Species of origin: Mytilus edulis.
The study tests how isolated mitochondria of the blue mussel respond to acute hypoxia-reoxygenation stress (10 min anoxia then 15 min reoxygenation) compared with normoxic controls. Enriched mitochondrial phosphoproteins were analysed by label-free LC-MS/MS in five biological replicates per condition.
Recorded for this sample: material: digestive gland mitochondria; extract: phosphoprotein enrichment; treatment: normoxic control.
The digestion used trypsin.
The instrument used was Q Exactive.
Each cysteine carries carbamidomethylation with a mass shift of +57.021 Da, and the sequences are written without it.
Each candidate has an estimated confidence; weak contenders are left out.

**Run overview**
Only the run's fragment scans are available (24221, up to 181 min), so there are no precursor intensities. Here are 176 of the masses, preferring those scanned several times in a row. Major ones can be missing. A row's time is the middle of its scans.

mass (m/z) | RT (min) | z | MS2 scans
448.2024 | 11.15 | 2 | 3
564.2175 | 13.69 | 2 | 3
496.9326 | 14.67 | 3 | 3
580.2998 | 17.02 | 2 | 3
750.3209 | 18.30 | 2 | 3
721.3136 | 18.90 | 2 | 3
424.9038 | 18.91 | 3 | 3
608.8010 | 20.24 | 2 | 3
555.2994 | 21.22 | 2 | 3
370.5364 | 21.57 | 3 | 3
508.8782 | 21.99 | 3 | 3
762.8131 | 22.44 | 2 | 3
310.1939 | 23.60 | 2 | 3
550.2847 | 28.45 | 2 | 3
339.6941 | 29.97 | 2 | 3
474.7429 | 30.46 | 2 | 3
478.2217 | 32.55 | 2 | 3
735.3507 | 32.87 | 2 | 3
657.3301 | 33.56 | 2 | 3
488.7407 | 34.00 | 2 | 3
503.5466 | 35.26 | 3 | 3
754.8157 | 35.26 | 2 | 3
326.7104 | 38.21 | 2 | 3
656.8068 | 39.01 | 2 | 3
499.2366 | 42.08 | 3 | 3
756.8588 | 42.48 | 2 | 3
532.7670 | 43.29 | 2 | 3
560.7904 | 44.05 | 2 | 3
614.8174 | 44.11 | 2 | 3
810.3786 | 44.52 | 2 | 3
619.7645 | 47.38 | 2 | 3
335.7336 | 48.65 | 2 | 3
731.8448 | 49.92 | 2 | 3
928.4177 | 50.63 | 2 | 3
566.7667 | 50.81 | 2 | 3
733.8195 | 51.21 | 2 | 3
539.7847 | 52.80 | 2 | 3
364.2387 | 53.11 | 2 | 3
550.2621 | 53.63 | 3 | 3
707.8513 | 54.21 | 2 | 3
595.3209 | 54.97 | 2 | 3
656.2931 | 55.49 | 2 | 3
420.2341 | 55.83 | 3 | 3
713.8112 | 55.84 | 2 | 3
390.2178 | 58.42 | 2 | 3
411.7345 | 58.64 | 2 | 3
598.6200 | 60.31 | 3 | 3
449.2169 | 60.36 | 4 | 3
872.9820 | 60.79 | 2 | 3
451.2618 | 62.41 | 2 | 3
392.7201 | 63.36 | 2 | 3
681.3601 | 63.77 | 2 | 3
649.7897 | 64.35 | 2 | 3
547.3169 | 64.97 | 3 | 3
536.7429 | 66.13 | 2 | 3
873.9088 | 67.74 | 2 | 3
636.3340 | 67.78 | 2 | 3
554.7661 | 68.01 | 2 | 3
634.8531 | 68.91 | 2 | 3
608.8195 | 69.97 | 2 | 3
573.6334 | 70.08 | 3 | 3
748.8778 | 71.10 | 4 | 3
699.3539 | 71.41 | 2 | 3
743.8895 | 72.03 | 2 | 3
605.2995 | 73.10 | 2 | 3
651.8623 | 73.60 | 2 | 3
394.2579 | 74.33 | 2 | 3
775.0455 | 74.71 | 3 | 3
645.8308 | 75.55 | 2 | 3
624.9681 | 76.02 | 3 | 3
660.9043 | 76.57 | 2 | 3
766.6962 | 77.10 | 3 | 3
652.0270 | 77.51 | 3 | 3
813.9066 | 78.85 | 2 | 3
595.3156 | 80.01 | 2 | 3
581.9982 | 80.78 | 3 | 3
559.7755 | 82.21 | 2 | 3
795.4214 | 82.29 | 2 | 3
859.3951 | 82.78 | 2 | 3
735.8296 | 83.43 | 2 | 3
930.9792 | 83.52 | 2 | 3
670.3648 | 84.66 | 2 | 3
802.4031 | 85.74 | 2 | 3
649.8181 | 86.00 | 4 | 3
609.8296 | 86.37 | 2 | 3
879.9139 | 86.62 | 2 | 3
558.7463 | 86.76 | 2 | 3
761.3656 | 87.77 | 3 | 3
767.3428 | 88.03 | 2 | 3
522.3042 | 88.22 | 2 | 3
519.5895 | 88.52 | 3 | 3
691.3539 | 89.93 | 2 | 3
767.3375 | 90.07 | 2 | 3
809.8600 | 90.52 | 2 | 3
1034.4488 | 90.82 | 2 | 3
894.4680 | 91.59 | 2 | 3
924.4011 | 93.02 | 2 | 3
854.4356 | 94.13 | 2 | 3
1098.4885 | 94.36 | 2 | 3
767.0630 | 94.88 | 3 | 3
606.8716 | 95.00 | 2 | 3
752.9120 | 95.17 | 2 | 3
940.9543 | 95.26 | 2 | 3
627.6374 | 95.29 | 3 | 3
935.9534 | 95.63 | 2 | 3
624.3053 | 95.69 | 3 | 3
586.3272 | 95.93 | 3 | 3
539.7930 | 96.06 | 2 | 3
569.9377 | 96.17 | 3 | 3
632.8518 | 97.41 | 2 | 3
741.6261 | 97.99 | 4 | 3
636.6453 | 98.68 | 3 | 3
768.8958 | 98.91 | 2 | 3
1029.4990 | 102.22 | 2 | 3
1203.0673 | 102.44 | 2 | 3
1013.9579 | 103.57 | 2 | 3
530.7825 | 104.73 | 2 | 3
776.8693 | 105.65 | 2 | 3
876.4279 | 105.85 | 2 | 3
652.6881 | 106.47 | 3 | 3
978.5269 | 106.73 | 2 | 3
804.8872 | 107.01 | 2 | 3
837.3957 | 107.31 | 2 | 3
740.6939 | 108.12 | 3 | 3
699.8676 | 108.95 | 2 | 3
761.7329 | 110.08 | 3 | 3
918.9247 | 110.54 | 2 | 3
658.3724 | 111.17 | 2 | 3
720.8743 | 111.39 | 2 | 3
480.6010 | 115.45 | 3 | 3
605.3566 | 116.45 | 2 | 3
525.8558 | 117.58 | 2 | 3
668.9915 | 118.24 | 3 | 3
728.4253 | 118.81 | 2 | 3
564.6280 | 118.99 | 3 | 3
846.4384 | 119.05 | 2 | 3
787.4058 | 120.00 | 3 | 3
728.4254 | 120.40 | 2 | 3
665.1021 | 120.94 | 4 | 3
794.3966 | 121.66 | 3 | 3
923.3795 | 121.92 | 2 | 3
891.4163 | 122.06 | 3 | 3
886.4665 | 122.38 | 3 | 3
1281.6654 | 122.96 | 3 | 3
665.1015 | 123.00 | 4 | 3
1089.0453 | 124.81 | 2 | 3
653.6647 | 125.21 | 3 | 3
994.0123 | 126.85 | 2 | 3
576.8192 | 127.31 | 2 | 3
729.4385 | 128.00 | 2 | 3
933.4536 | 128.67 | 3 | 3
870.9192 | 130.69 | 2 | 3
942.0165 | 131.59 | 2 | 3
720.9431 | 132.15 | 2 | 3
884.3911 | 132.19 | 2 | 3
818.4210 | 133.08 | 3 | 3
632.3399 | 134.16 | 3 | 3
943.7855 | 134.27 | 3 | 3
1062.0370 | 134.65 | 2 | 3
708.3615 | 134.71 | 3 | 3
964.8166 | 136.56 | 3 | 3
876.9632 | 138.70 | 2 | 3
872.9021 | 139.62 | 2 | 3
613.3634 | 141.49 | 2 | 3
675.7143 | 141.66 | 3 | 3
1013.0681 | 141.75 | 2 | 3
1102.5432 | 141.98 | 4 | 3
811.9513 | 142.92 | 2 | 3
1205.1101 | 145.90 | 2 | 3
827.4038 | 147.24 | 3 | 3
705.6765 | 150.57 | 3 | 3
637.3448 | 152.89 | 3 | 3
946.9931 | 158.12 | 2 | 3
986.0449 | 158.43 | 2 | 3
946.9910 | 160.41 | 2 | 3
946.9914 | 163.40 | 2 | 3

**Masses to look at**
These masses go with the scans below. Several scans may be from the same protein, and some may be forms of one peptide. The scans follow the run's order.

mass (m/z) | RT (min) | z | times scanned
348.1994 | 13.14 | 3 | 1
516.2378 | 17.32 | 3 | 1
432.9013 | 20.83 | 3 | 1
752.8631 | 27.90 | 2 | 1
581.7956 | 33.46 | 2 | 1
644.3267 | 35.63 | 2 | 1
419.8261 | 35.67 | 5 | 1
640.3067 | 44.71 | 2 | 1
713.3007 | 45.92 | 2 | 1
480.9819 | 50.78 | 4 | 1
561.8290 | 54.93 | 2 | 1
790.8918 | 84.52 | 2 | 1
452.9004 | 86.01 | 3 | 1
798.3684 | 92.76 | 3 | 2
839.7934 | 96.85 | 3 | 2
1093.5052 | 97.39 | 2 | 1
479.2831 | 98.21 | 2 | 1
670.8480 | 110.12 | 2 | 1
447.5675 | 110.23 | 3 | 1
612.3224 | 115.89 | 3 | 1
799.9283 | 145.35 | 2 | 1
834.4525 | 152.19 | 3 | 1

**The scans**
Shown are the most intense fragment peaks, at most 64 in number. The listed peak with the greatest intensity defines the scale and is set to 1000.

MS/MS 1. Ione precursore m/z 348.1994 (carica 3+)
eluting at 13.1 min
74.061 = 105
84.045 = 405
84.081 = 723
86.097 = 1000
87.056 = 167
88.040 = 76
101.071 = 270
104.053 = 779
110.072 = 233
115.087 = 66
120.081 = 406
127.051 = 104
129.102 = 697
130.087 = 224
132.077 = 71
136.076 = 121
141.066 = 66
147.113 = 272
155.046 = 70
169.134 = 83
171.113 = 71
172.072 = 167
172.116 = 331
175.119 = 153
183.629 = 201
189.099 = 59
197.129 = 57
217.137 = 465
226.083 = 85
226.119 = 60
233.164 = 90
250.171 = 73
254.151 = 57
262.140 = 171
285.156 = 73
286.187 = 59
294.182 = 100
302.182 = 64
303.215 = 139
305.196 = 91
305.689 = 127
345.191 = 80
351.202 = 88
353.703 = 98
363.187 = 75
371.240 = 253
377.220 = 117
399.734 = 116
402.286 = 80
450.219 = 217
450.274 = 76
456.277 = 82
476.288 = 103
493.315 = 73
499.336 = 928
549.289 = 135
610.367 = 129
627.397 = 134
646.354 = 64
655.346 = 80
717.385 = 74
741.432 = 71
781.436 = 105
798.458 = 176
Ions assigned: 147.113: y1, 74.061: y1(2+), 303.215: y2, 402.286: y3, 499.336: y4, 250.171: y4(2+), 627.397: y5, 741.432: y6, 798.458: y7, 399.734: y7(2+), 456.277: y8(2+), 129.102: y1-H2O, 130.087: y1-NH3, 286.187: y2-NH3, 610.367: y5-NH3, 305.689: y5-NH3(2+), 781.436: y7-NH3, 217.137: a2, 169.134: internal-PV-CO, 171.113: internal-LG, 172.072: internal-GN, 197.129: internal-PV, 226.119: internal-QP, 285.156: internal-LGN, 84.045: imm. Q-NH3, 84.081: imm. K-NH3, 86.097: imm. L/I, 87.056: imm. N, 101.071: imm. Q, 104.053: imm. M
Ranked matches: {"MLGNQPVRK": "almost certain, 99%"}
Source protein: SLC2A13 (MEDL_59130, A0A8S3UT14)

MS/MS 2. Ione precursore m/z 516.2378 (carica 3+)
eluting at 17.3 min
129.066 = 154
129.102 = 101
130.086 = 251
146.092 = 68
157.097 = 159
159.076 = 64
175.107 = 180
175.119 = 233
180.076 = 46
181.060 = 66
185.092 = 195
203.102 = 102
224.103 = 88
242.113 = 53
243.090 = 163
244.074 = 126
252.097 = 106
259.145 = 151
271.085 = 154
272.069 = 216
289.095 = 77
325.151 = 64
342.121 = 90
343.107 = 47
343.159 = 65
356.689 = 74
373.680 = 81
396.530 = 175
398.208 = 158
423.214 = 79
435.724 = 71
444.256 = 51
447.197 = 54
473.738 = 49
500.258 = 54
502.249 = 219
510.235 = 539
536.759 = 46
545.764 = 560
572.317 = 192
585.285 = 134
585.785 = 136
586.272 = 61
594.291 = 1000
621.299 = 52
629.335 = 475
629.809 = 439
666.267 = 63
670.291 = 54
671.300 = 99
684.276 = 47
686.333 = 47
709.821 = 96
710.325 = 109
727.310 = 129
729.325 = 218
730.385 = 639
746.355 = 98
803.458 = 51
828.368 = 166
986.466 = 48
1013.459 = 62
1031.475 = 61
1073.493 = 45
Ions assigned: 175.119: y1, 259.145: y4(2+), 746.355: y7, 373.680: y7(2+), 423.214: y8(2+), 473.738: y9(2+), 502.249: y10(2+), 545.764: y11(2+), 594.291: y12(2+), 396.530: y12(3+), 629.809: y13(2+), 709.821: y14(2+), 289.095: b2, 500.258: y4-NH3, 729.325: y7-NH3, 986.466: y10-NH3, 1073.493: y11-NH3, 536.759: y11-H2O(2+), 585.285: y12-H2O(2+), 621.299: y13-NH3(2+), 271.085: b2-H2O, 272.069: b2-NH3, 342.121: b3-H2O, 343.107: b3-NH3, 684.276: b7-H2O, 510.235: precursor-H2O(3+), 129.102: internal-VG-CO, 157.097: internal-VG, 159.076: internal-GT, 185.092: internal-PS, 224.103: internal-PSG-H2O, 242.113: internal-PSG, 343.159: internal-PSGT, 585.785: y12-H2O(2+) M+1, 710.325: y14(2+) M+1
Ranked matches: {"QCAPSGTVGGDEGRR": "more likely than not, 75%", "other": "less likely, 25%"}

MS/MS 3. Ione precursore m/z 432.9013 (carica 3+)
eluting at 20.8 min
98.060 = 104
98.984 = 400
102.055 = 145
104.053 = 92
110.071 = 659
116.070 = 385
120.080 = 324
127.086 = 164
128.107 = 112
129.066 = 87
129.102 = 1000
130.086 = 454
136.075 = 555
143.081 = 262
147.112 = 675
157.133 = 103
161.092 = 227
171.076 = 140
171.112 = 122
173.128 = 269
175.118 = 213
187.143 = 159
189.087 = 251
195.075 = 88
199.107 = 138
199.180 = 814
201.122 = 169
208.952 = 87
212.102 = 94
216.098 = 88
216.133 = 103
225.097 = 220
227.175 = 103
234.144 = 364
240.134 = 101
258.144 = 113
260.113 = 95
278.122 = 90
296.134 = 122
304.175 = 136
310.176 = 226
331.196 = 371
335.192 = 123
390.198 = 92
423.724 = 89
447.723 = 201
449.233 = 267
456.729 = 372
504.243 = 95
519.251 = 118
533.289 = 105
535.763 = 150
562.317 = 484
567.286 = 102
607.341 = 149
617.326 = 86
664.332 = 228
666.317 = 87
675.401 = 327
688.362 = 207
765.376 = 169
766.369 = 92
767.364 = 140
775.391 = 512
Ions assigned: 147.112: y1, 390.198: y3, 504.243: y4, 617.326: y5, 688.362: y6, 775.391: y7, 456.729: y8(2+), 535.763: y10(2+), 227.175: b2, 129.102: y1-H2O, 130.086: y1-NH3, 258.144: y2-H2O, 447.723: y8-H2O(2+), 567.286: b11-NH3(2+), 199.180: a2, 278.122: internal-ASH-H2O, 296.134: internal-ASH, 102.055: imm. E, 110.071: imm. H
Ranked matches: {"LIASHSALNNEK": "almost certain, 99%"}
Source protein: Novel STAND NTPase 3 domain-containing protein (MEDL_68073, A0A8S3VNM8)

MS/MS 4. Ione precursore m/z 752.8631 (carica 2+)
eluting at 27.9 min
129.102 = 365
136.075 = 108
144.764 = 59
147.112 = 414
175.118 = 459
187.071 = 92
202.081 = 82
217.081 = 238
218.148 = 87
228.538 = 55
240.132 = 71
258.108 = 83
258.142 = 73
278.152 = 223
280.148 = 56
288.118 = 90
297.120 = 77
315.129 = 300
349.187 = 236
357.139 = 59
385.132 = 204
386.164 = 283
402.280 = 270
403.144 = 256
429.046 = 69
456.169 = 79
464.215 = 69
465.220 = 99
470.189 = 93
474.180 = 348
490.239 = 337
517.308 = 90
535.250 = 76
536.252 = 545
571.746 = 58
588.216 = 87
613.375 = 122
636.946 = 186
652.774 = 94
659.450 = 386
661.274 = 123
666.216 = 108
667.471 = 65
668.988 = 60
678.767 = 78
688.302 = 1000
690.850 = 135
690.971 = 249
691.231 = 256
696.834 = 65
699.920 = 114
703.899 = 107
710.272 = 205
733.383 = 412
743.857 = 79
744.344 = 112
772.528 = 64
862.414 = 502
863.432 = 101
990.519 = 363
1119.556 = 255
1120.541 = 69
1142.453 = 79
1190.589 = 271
Ions assigned: 175.118: y1, 402.280: y3, 517.308: y4, 733.383: y6, 862.414: y7, 990.519: y8, 1119.556: y9, 1190.589: y10, 315.129: b3, 386.164: b4, 297.120: b3-H2O, 743.857: precursor-H2O(2+), 744.344: precursor-NH3(2+)
Ranked matches: {"[+42.0106]-ASNAEKESEDVKR": "almost certain, 99%"}
Source protein: Tryptophan--tRNA ligase, cytoplasmic (MEDL_639, A0A8S3PQD7)

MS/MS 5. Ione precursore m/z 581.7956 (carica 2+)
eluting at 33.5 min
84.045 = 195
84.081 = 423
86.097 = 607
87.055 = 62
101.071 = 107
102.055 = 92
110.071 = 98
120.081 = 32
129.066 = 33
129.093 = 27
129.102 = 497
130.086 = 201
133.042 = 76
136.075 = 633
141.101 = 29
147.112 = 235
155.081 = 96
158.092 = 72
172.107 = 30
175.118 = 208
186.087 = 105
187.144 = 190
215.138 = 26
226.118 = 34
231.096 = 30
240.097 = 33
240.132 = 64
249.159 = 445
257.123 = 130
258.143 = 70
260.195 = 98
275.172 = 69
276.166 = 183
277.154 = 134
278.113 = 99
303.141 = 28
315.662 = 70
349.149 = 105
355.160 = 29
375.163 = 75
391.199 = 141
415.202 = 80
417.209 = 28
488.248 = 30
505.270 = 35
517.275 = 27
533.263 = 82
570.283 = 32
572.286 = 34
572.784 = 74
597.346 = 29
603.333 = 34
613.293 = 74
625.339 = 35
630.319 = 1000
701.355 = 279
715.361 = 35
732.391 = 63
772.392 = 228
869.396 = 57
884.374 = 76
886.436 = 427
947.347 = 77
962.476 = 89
Ions assigned: 175.118: y1, 276.166: y2, 315.662: y6(2+), 701.355: y7, 772.392: y8, 886.436: y9, 277.154: b2, 391.199: b3, 630.319: b6, 158.092: y1-NH3, 613.293: b6-NH3, 249.159: a2, 572.784: precursor-H2O(2+), 101.071: internal-GA-CO, 129.066: internal-GA, 155.081: internal-PG, 186.087: internal-NA, 226.118: internal-APG, 231.096: internal-ET, 240.132: internal-AAP, 257.123: internal-NAA, 278.113: internal-YN, 349.149: internal-YNA, 355.160: internal-PGAE, 84.045: imm. E-H2O, 86.097: imm. L/I, 87.055: imm. N, 102.055: imm. E, 136.075: imm. Y
Ranked matches: {"LYNAAPGAETR": "almost certain, 99%"}
Source protein: PUM (MEDL_30885, A0A8S3S5Q0)

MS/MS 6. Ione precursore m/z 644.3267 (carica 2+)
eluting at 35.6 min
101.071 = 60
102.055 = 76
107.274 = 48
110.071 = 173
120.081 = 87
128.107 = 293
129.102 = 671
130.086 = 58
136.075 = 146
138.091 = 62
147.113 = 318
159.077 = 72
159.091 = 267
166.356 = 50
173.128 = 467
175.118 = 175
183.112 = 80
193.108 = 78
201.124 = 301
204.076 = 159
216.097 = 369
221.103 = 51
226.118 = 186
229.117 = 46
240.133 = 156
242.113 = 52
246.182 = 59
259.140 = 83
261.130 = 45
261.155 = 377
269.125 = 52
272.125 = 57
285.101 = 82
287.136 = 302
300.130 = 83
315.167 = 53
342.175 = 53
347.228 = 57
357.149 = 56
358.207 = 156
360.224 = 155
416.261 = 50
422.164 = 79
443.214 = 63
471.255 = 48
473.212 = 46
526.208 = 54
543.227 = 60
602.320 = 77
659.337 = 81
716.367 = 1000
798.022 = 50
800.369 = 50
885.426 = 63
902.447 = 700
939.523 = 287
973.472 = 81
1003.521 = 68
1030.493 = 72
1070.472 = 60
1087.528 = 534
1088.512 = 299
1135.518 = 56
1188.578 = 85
Ions assigned: 147.113: y1, 261.155: y2, 360.224: y3, 602.320: y5, 659.337: y6, 716.367: y7, 902.447: y8, 973.472: y9, 1030.493: y10, 1087.528: y11, 1188.578: y12, 201.124: b2, 315.167: b4, 800.369: b9, 129.102: y1-H2O, 130.086: y1-NH3, 471.255: y4-NH3, 885.426: y8-NH3, 443.214: y8-NH3(2+), 183.112: b2-H2O, 240.133: b3-H2O, 173.128: a2, 159.077: internal-TG, 216.097: internal-TGG, 287.136: internal-TGGA, 300.130: internal-GNQ, 342.175: internal-NQV, 357.149: internal-GGNQ, 101.071: imm. Q, 159.091: imm. W
Ranked matches: {"VTGGAWGGNQVNK": "almost certain, 99%"}
Source protein: Uncharacterized protein (MEDL_10631, A0A8S3QH95)

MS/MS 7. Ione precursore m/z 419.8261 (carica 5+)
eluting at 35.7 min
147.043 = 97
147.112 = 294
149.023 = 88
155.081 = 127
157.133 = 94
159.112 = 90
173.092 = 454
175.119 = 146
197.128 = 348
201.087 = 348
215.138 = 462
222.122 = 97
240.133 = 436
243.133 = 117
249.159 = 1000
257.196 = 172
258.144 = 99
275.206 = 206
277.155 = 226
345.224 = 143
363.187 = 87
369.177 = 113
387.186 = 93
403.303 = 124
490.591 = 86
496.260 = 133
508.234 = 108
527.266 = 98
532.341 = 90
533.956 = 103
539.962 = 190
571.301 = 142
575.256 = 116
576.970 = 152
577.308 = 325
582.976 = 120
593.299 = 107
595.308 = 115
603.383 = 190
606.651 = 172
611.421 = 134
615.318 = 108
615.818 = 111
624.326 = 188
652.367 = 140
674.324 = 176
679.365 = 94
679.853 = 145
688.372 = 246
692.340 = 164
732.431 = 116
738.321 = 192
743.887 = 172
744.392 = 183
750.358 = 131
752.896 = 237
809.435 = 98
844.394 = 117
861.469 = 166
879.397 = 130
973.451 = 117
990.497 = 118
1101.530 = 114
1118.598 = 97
Ions assigned: none made
Ranked matches: unknown

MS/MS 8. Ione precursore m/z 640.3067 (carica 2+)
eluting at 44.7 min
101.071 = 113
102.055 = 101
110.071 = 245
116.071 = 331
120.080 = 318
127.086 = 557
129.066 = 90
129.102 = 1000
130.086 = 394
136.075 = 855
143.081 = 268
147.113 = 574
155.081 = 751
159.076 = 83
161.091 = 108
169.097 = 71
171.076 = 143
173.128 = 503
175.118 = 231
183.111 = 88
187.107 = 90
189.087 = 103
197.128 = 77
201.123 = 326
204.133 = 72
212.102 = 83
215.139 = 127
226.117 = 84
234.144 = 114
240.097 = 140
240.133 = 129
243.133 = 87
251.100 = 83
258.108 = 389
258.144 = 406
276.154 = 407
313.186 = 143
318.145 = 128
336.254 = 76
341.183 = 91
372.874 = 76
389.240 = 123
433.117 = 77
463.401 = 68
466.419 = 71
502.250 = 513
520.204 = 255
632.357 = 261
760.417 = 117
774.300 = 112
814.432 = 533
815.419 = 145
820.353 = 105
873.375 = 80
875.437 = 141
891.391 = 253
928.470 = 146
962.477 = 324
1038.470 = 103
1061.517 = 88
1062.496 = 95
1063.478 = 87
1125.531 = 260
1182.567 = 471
Ions assigned: 147.113: y1, 276.154: y2, 389.240: y3, 632.357: y6, 760.417: y7, 875.437: y8, 962.477: y9, 1125.531: y10, 1182.567: y11, 155.081: b2, 318.145: b3, 520.204: b5, 891.391: b9, 129.102: y1-H2O, 130.086: y1-NH3, 258.144: y2-H2O, 774.300: b8-H2O, 873.375: b9-H2O, 127.086: a2, 169.097: internal-SV-H2O, 187.107: internal-SV, 215.139: internal-IE-CO, 243.133: internal-IE, 251.100: internal-YS, 101.071: imm. Q, 102.055: imm. E, 136.075: imm. Y
Ranked matches: {"PGYSDQGSVIEK": "highly likely, 90%"}
Source protein: Novel STAND NTPase 3 domain-containing protein (MEDL_68073, A0A8S3VNM8)

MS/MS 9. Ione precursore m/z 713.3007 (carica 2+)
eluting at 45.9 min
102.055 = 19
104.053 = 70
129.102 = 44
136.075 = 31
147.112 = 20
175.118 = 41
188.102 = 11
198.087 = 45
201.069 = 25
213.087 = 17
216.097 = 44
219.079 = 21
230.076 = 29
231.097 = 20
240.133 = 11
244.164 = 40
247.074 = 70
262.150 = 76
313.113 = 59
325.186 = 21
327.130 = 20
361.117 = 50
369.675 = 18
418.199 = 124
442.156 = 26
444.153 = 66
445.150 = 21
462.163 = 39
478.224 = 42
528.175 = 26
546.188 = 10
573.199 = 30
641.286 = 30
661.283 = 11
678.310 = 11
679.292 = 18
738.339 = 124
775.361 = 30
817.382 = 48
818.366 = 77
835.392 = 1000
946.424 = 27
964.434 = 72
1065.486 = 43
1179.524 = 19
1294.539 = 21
Ions assigned: 175.118: y1, 262.150: y2, 478.224: y4, 641.286: y5, 738.339: y6, 369.675: y6(2+), 835.392: y7, 418.199: y7(2+), 964.434: y8, 1065.486: y9, 1179.524: y10, 1294.539: y11, 247.074: b2, 361.117: b3, 462.163: b4, 817.382: y7-H2O, 818.366: y7-NH3, 946.424: y8-H2O, 444.153: b4-H2O, 573.199: b5-H2O, 219.079: a2, 188.102: internal-NT-CO, 198.087: internal-NT-H2O, 213.087: internal-TE-H2O, 216.097: internal-NT, 230.076: internal-DN, 231.097: internal-TE, 661.283: internal-PPYSES, 102.055: imm. E, 104.053: imm. M, 136.075: imm. Y
Ranked matches: {"MDNTEPPYSESR": "almost certain, 99%"}
Source protein: Elongation factor 1-alpha (MEDL_59082, A0A8S3UWW0)

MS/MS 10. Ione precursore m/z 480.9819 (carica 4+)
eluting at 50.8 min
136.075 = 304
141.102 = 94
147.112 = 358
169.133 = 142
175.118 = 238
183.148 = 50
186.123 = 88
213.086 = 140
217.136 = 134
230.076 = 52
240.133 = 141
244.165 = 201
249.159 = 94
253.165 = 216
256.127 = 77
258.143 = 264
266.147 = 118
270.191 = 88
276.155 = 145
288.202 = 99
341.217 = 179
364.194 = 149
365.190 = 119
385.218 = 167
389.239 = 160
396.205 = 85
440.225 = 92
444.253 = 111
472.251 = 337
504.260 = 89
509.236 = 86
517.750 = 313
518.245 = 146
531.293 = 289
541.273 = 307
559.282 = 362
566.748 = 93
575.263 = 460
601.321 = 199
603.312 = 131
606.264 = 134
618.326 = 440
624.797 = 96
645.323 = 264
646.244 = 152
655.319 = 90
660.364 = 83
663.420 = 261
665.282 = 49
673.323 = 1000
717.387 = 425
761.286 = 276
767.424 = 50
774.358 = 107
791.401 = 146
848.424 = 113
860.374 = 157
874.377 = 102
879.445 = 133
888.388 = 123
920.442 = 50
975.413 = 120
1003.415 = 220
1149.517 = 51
Ions assigned: 147.112: y1, 276.155: y2, 389.239: y3, 504.260: y4, 660.364: y5, 791.401: y6, 396.205: y6(2+), 920.442: y7, 517.750: y8(2+), 1149.517: y9, 575.263: y9(2+), 624.797: y10(2+), 270.191: b2, 385.218: b3, 472.251: b4, 559.282: b5, 673.323: b6, 258.143: y2-H2O, 509.236: y8-NH3(2+), 566.748: y9-NH3(2+), 253.165: b2-NH3, 541.273: b5-H2O, 655.319: b6-H2O, 444.253: a4, 230.076: internal-DN
Ranked matches: {"LRDSSNVDNEMRDIEK": "almost certain, 99%"}
Source protein: SLC2A13 (MEDL_59130, A0A8S3UT14)

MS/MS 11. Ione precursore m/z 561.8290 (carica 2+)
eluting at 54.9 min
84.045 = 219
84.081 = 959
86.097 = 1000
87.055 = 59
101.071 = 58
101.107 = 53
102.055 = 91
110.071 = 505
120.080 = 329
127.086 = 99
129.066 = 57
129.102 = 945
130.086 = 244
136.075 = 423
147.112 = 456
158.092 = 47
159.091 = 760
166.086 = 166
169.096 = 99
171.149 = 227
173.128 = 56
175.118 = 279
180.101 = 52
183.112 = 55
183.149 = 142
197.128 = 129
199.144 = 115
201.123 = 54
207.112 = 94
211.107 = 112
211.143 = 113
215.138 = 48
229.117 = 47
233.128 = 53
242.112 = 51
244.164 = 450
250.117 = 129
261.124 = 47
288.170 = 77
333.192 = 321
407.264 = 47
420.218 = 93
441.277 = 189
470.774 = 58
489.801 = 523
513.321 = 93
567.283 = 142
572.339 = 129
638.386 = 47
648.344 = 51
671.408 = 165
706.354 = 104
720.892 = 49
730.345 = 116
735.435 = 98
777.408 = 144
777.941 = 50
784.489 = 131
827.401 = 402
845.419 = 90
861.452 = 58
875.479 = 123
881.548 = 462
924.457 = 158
Ions assigned: 147.112: y1, 244.164: y2, 572.339: y6, 671.408: y7, 784.489: y8, 881.548: y9, 441.277: y9(2+), 489.801: y10(2+), 242.112: b3, 129.102: y1-H2O, 130.086: y1-NH3, 407.264: internal-PPLV, 84.081: imm. K-NH3, 86.097: imm. L/I, 101.107: imm. K
Ranked matches: {"SGPPLVTGVAPK": "almost certain, 99%"}
Source protein: Exocyst complex component 2 (MEDL_49799, A0A8S3U1K5)
Looks chimeric with: KYELEGHPYFSSAR, charge 3, m/z 561.94; its peaks: 175.118: y1, 420.218: y4, 567.283: y5, 730.345: y6, 827.401: y7

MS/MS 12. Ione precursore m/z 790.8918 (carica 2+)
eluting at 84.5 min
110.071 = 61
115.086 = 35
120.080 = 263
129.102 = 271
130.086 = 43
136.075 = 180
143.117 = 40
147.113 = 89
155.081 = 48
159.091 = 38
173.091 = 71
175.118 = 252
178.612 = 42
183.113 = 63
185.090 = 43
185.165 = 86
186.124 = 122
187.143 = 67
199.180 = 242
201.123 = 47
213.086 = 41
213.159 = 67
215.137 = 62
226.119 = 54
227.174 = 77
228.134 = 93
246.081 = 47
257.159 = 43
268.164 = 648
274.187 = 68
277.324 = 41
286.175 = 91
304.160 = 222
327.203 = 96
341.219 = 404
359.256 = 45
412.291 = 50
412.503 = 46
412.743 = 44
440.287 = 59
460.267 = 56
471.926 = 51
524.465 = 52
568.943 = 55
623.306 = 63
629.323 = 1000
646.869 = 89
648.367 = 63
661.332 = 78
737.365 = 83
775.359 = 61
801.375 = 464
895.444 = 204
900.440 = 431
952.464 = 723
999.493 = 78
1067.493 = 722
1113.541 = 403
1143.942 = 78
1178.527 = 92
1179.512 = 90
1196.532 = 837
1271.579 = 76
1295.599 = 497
Ions assigned: 175.118: y1, 274.187: y2, 460.267: y3, 737.365: y5, 895.444: y7, 952.464: y8, 1067.493: y9, 1196.532: y10, 1295.599: y11, 173.091: b2, 286.175: b3, 629.323: b6, 257.159: y2-NH3, 1178.527: y10-H2O, 1179.512: y10-NH3, 155.081: b2-H2O, 268.164: b3-H2O, 185.165: internal-IV-CO, 187.143: internal-TI-CO, 213.159: internal-IV, 215.137: internal-TI, 136.075: imm. Y, 159.091: imm. W
Ranked matches: {"ATIVEDGGTNYWVR": "almost certain, 99%"}
Source protein: Cytochrome b561 domain-containing protein (MEDL_32161, A0A8S3SIF0)

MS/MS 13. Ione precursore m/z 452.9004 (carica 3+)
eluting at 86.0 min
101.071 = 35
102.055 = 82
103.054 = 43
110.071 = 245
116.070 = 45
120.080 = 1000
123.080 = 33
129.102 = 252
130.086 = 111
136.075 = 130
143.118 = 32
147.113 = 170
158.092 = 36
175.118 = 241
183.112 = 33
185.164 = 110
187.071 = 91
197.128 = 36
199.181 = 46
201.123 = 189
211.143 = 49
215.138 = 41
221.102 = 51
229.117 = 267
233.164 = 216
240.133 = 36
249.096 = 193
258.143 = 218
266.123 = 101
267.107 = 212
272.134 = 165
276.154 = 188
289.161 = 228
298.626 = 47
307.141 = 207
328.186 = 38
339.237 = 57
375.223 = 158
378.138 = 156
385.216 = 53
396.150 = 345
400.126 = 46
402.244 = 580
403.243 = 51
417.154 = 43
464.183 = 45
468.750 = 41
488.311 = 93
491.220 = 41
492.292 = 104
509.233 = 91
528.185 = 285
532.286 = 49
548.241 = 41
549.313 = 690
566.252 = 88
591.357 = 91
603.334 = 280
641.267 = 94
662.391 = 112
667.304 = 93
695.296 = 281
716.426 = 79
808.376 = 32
Ions assigned: 147.113: y1, 276.154: y2, 375.223: y3, 488.311: y4, 603.334: y5, 716.426: y6, 400.126: b3, 528.185: b4, 641.267: b5, 129.102: y1-H2O, 130.086: y1-NH3, 258.143: y2-H2O, 328.186: internal-DLV, 492.292: internal-HQIL, 101.071: imm. Q, 102.055: imm. E, 110.071: imm. H
Ranked matches: {"DM[+15.9949]HQILDLVEK": "almost certain, 99%"}
Source protein: Tryptophan--tRNA ligase, cytoplasmic (MEDL_639, A0A8S3PQD7)

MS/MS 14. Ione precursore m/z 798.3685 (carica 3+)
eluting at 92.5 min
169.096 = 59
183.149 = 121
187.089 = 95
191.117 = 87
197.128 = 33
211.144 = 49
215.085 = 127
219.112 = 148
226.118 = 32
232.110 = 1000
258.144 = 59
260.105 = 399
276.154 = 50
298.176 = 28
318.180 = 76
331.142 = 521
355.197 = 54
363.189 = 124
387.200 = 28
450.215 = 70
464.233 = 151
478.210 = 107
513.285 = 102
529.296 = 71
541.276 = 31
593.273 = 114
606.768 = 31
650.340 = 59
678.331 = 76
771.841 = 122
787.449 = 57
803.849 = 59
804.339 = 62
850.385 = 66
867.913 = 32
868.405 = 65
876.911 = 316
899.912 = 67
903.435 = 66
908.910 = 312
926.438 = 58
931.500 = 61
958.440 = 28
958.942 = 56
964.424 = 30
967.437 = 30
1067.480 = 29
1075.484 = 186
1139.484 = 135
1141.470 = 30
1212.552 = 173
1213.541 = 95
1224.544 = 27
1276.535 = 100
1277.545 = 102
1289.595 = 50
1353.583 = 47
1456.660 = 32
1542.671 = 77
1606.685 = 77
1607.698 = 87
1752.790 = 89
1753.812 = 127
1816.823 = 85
Ions assigned: 276.154: y2, 363.189: y3, 464.233: y4, 593.273: y5, 967.437: y8, 1139.484: y10, 1276.535: y11, 1606.685: y14, 803.849: y14(2+), 1816.823: y16, 908.910: y16(2+), 958.440: y17(2+), 1067.480: y19(2+), 260.105: b2, 331.142: b3, 478.210: b4, 258.144: y2-H2O, 903.435: y8-CH4SO, 1075.484: y10-CH4SO, 1212.552: y11-CH4SO, 1542.671: y14-CH4SO, 771.841: y14-CH4SO(2+), 876.911: y16-CH4SO(2+), 899.912: y16-H2O(2+), 926.438: y17-CH4SO(2+), 232.110: a2, 450.215: a4, 183.149: internal-PI-CO, 191.117: internal-AF-CO, 197.128: internal-VP, 211.144: internal-PI, 219.112: internal-AF, 298.176: internal-PIS, 318.180: internal-VAF, 355.197: internal-PISG, 541.276: internal-PISGW, 678.331: internal-PISGWH, 958.942: y17(2+) M+1, 1277.545: y11 M+1, 1607.698: y14 M+1
Ranked matches: {"CVAFVPISGWHGDNM[+15.9949]IETSEK": "almost certain, 99%"}
Source protein: Elongation factor 1-alpha (MEDL_59082, A0A8S3UWW0)

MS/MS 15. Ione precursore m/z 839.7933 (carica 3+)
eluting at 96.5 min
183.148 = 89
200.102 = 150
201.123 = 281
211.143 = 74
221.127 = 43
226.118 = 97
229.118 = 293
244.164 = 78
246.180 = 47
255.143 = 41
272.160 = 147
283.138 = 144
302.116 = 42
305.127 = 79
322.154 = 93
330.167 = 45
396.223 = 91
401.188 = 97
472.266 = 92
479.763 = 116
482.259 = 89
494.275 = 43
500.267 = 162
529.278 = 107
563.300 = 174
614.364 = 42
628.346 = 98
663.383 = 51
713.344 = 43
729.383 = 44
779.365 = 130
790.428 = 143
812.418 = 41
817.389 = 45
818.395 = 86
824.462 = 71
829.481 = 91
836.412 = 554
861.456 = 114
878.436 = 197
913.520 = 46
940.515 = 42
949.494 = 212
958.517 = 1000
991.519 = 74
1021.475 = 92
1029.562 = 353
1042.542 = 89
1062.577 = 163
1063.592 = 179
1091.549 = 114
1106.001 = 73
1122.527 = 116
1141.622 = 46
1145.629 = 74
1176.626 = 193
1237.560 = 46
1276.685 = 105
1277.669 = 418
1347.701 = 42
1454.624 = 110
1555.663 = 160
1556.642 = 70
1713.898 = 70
Ions assigned: 246.180: y2, 563.300: y5, 790.428: y7, 861.456: y8, 958.517: y9, 479.763: y9(2+), 1029.562: y10, 1176.626: y11, 1277.669: y12, 229.118: b2, 330.167: b3, 500.267: b5, 1042.542: b10, 1141.622: b11, 940.515: y9-H2O, 482.259: b5-H2O, 201.123: a2, 272.160: internal-TGI, 283.138: internal-PAN, 302.116: internal-PGM[+15.9949], 396.223: internal-PANI
Ranked matches: {"VETGIIKPGM[+15.9949]VVTFAPANISTEVK": "almost certain, 99%"}
Source protein: Elongation factor 1-alpha (MEDL_59082, A0A8S3UWW0)

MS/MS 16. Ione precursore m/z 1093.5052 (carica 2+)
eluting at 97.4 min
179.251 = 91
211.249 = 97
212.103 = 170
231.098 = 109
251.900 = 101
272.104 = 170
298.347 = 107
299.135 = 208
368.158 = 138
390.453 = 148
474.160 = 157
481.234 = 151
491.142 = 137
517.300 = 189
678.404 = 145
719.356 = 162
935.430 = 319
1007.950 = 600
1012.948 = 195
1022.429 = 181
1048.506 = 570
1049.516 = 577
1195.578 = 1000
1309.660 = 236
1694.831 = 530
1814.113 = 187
Ions assigned: 517.300: y4, 719.356: y6, 935.430: y8, 1048.506: y9, 1195.578: y10, 272.104: b3-H2O, 474.160: b5-H2O, 299.135: internal-PNS, 1049.516: y9 M+1
Ranked matches: {"MSASDPNSSIFLTDSDEQIK via the M+1 peak": "more likely than not, 75%", "MSASDPN[+0.9840]SSIFLTDSDEQIK": "less likely, 15%"}
The 1 Da shift has two readings: isotope or deamidation.
Source protein: Tryptophan--tRNA ligase, cytoplasmic (MEDL_639, A0A8S3PQD7)

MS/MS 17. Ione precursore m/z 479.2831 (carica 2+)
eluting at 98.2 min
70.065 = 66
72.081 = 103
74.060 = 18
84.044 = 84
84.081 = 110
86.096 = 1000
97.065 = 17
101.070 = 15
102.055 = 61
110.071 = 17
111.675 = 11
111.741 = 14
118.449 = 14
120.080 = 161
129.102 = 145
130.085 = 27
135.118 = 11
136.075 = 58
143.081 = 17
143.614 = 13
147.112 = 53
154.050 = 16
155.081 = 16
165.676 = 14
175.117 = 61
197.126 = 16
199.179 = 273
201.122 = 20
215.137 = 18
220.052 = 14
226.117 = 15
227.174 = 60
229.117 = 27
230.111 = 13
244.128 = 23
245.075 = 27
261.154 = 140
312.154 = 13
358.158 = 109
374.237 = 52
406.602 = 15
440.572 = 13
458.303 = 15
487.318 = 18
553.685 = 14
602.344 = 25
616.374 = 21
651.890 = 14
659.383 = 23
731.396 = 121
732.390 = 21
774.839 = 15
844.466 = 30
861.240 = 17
Ions assigned: 147.112: y1, 261.154: y2, 374.237: y3, 487.318: y4, 602.344: y5, 731.396: y6, 844.466: y7, 227.174: b2, 129.102: y1-H2O, 130.085: y1-NH3, 244.128: y2-NH3, 199.179: a2, 201.122: internal-DL-CO, 229.117: internal-DL, 245.075: internal-ED, 358.158: internal-LED, 84.044: imm. E-H2O, 84.081: imm. K-NH3, 86.096: imm. L/I, 102.055: imm. E
Ranked matches: {"LLEDLLNK": "almost certain, 98%"}
Source protein: Exocyst complex component 2 (MEDL_49799, A0A8S3U1K5)

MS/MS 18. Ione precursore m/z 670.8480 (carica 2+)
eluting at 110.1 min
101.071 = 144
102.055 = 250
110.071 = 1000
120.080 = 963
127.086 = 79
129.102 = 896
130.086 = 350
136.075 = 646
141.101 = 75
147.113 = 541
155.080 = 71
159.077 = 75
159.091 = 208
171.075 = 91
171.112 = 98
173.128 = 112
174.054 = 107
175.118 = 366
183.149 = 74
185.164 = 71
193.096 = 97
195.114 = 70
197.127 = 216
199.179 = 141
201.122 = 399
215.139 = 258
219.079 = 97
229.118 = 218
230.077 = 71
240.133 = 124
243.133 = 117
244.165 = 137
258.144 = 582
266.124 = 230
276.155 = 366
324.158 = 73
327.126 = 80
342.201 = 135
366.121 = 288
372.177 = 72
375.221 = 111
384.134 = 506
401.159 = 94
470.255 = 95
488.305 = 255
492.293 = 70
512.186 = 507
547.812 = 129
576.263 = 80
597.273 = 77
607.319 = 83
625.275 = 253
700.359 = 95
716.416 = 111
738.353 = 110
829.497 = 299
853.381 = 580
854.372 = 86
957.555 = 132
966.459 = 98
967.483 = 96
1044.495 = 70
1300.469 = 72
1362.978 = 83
Compared with scan 13, the neutral mass is about 16.00 Da lighter. Shared peaks include that scan's y1, y2, y3, y4 and y6. Shifted by that mass: that scan's b3 to 384.134, b4 to 512.186, b5 to 625.275.
Ions assigned: 147.113: y1, 276.155: y2, 375.221: y3, 488.305: y4, 716.416: y6, 829.497: y7, 957.555: y8, 547.812: y9(2+), 384.134: b3, 512.186: b4, 625.275: b5, 738.353: b6, 853.381: b7, 966.459: b8, 129.102: y1-H2O, 130.086: y1-NH3, 258.144: y2-H2O, 366.121: b3-H2O, 219.079: a2, 201.122: internal-LD-CO, 229.118: internal-LD, 266.124: internal-HQ, 342.201: internal-ILD, 470.255: internal-QILD, 492.293: internal-HQIL, 101.071: imm. Q, 102.055: imm. E, 110.071: imm. H
Ranked matches: {"DMHQILDLVEK": "almost certain, 99%"}
Source protein: Tryptophan--tRNA ligase, cytoplasmic (MEDL_639, A0A8S3PQD7)

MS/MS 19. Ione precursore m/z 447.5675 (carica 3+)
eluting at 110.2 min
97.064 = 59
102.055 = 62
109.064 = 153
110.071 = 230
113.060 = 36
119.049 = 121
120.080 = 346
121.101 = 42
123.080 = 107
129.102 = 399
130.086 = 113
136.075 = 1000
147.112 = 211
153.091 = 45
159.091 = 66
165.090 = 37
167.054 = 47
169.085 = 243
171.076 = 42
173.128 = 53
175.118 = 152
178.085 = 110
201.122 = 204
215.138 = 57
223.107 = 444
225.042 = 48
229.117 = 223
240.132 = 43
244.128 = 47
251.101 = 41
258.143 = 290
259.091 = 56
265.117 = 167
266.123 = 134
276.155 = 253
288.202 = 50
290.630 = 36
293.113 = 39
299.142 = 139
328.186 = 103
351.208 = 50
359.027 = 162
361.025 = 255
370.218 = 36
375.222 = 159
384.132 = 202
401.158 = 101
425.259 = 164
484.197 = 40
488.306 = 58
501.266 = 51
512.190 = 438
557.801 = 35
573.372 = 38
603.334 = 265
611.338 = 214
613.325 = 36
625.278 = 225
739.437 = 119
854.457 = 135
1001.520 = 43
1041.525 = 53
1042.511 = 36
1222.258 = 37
The same neutral mass as scan 18, at another charge and at about the same time. Shared peaks include that scan's b3, b4, b5, y1, y2, y3 and y4.
Ions assigned: 147.112: y1, 276.155: y2, 375.222: y3, 488.306: y4, 603.334: y5, 613.325: y10(2+), 384.132: b3, 512.190: b4, 625.278: b5, 129.102: y1-H2O, 130.086: y1-NH3, 258.143: y2-H2O, 484.197: a4, 328.186: internal-DLV, 102.055: imm. E, 110.071: imm. H
Ranked matches: {"DMHQILDLVEK": "almost certain, 99%"}
Source protein: Tryptophan--tRNA ligase, cytoplasmic (MEDL_639, A0A8S3PQD7)

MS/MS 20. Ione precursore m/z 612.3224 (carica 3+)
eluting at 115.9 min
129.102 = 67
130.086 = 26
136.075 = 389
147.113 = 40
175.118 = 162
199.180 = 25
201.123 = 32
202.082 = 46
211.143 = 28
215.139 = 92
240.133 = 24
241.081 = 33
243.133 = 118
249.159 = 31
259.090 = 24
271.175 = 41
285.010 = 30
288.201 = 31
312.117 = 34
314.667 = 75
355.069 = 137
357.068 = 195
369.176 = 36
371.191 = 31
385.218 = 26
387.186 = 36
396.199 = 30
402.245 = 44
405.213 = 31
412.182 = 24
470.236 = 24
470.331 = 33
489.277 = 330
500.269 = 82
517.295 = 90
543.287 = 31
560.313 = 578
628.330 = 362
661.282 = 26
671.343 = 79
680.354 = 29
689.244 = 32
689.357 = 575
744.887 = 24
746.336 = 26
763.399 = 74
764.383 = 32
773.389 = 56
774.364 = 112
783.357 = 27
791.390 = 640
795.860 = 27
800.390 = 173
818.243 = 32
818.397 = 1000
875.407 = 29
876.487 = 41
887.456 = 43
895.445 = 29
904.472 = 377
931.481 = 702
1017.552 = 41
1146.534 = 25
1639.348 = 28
Ions assigned: 175.118: y1, 288.201: y2, 402.245: y3, 489.277: y4, 560.313: y5, 689.357: y6, 818.397: y7, 931.481: y8, 387.186: b3, 500.269: b4, 628.330: b5, 314.667: b5(2+), 791.390: b6, 396.199: b6(2+), 904.472: b7, 1017.552: b8, 271.175: y2-NH3, 385.218: y3-NH3, 543.287: y5-NH3, 671.343: y6-H2O, 800.390: y7-H2O, 240.133: b2-H2O, 369.176: b3-H2O, 774.364: b6-NH3, 763.399: a6, 202.082: internal-SN, 215.139: internal-EL-CO, 241.081: internal-EE-H2O, 243.133: internal-EL, 259.090: internal-EE, 371.191: internal-ELQ, 405.213: internal-LQY, 136.075: imm. Y
Ranked matches: {"KEELQYIIEEASNLR": "almost certain, 99%"}
Source protein: MYOF (MEDL_10205, A0A8S3QE80)

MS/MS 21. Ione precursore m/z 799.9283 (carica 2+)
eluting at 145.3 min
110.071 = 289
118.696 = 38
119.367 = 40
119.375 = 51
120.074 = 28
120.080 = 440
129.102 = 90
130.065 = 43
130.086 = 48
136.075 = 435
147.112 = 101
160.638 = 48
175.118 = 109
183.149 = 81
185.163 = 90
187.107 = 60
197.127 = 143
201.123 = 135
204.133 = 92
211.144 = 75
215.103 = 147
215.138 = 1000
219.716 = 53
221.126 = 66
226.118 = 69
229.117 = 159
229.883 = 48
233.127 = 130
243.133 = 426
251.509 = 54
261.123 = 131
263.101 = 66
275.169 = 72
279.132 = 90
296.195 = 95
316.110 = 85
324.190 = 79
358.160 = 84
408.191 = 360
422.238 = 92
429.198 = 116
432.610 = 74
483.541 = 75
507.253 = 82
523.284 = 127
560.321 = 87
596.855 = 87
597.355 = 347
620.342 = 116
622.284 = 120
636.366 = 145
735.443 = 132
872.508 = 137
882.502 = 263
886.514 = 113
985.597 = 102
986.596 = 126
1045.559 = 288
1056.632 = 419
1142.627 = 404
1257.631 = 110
Ions assigned: 147.112: y1, 204.133: y2, 275.169: y3, 422.238: y4, 523.284: y5, 636.366: y6, 735.443: y7, 882.502: y8, 1045.559: y9, 1142.627: y10, 1257.631: y11, 243.133: b2, 129.102: y1-H2O, 130.086: y1-NH3, 187.107: y2-NH3, 324.190: b3-H2O, 215.138: a2, 215.103: internal-VD, 233.127: internal-PY-CO, 261.123: internal-PY, 408.191: internal-PYF, 507.253: internal-PYFV, 620.342: internal-PYFVL, 120.080: imm. F, 136.075: imm. Y
Ranked matches: {"ELVDPYFVLTFAGK": "almost certain, 99%"}
Source protein: MYOF (MEDL_10205, A0A8S3QE80)

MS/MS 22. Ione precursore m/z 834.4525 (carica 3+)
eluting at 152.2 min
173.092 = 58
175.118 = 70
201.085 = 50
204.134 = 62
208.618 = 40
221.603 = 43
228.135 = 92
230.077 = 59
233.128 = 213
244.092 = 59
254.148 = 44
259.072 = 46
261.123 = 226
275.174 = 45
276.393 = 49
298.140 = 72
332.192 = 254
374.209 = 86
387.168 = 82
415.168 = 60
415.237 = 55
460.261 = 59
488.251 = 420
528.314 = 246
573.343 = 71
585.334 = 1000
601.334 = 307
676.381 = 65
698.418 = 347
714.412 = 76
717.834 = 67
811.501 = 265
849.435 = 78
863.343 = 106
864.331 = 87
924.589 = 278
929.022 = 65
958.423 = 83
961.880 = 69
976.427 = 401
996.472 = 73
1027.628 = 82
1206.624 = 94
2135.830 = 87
Ions assigned: 204.134: y2, 275.174: y3, 332.192: y4, 528.314: y6, 585.334: y7, 698.418: y8, 811.501: y9, 924.589: y10, 863.343: b8, 976.427: b9, 259.072: b2-H2O, 415.168: b4-H2O, 958.423: b9-H2O, 228.135: internal-IN, 233.128: internal-PY-CO, 254.148: internal-GPV, 261.123: internal-PY, 374.209: internal-IPY, 488.251: internal-PYIN, 601.334: internal-PYINI, 714.412: internal-PYINIL
Ranked matches: {"EM[+15.9949]GVSEDVIPYINILLLGPVGAGK via the M+1 peak": "highly likely, 90%"}
Source protein: TLDc domain-containing protein (MEDL_64885, A0A8S3V5Q3)

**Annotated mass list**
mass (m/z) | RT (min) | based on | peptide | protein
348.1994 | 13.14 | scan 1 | MLGNQPVRK | SLC2A13 (A0A8S3UT14)
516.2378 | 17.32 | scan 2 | QCAPSGTVGGDEGRR (uncertain) | -
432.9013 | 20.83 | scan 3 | LIASHSALNNEK | Novel STAND NTPase 3 domain-containing protein (A0A8S3VNM8)
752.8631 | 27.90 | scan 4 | [+42.0106]-ASNAEKESEDVKR | Tryptophan--tRNA ligase, cytoplasmic (A0A8S3PQD7)
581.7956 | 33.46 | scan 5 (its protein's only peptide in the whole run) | LYNAAPGAETR | PUM (A0A8S3S5Q0) (rests on one peptide)
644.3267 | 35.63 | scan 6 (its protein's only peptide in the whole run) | VTGGAWGGNQVNK | Uncharacterized protein (A0A8S3QH95) (rests on one peptide)
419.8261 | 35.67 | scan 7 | unknown | -
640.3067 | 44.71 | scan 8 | PGYSDQGSVIEK | Novel STAND NTPase 3 domain-containing protein (A0A8S3VNM8)
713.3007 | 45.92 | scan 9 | MDNTEPPYSESR | Elongation factor 1-alpha (A0A8S3UWW0)
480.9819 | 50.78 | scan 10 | LRDSSNVDNEMRDIEK | SLC2A13 (A0A8S3UT14)
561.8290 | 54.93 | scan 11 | SGPPLVTGVAPK | Exocyst complex component 2 (A0A8S3U1K5)
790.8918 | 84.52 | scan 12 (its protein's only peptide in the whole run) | ATIVEDGGTNYWVR | Cytochrome b561 domain-containing protein (A0A8S3SIF0) (rests on one peptide)
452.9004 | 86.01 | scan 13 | DM[+15.9949]HQILDLVEK | Tryptophan--tRNA ligase, cytoplasmic (A0A8S3PQD7)
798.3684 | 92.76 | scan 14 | CVAFVPISGWHGDNM[+15.9949]IETSEK | Elongation factor 1-alpha (A0A8S3UWW0)
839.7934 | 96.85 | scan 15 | VETGIIKPGM[+15.9949]VVTFAPANISTEVK | Elongation factor 1-alpha (A0A8S3UWW0)
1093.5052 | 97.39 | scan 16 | MSASDPNSSIFLTDSDEQIK via the M+1 peak (uncertain) | Tryptophan--tRNA ligase, cytoplasmic (A0A8S3PQD7)
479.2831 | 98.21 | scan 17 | LLEDLLNK | Exocyst complex component 2 (A0A8S3U1K5)
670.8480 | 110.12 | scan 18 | DMHQILDLVEK | Tryptophan--tRNA ligase, cytoplasmic (A0A8S3PQD7)
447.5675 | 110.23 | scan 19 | DMHQILDLVEK | Tryptophan--tRNA ligase, cytoplasmic (A0A8S3PQD7)
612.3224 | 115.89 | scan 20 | KEELQYIIEEASNLR | MYOF (A0A8S3QE80)
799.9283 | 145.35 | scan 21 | ELVDPYFVLTFAGK | MYOF (A0A8S3QE80)
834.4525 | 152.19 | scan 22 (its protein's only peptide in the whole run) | EM[+15.9949]GVSEDVIPYINILLLGPVGAGK via the M+1 peak | TLDc domain-containing protein (A0A8S3V5Q3) (rests on one peptide)

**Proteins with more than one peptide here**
- Scans 1 and 10: 2 peptides of SLC2A13 (MEDL_59130, A0A8S3UT14). These scans cover residues 225-240 and 260-268 of its 351 residues.
- Scans 3 and 8: 2 peptides of Novel STAND NTPase 3 domain-containing protein (MEDL_68073, A0A8S3VNM8). These scans cover residues 313-324 and 537-548 of its 962 residues.
- Scans 4, 13, 16, 18 and 19: 3 peptides of Tryptophan--tRNA ligase, cytoplasmic (MEDL_639, A0A8S3PQD7). These scans cover residues 2-14, 81-91 and 289-308 of its 409 residues.
- Scans 9, 14 and 15: 3 peptides of Elongation factor 1-alpha (MEDL_59082, A0A8S3UWW0). These scans cover residues 155-166, 187-207 and 267-290 of its 462 residues.
- Scans 11 and 17: 2 peptides of Exocyst complex component 2 (MEDL_49799, A0A8S3U1K5). These scans cover residues 4-15 and 888-895 of its 919 residues.
- Scans 20 and 21: 2 peptides of MYOF (MEDL_10205, A0A8S3QE80). These scans cover residues 371-384 and 692-706 of its 2019 residues.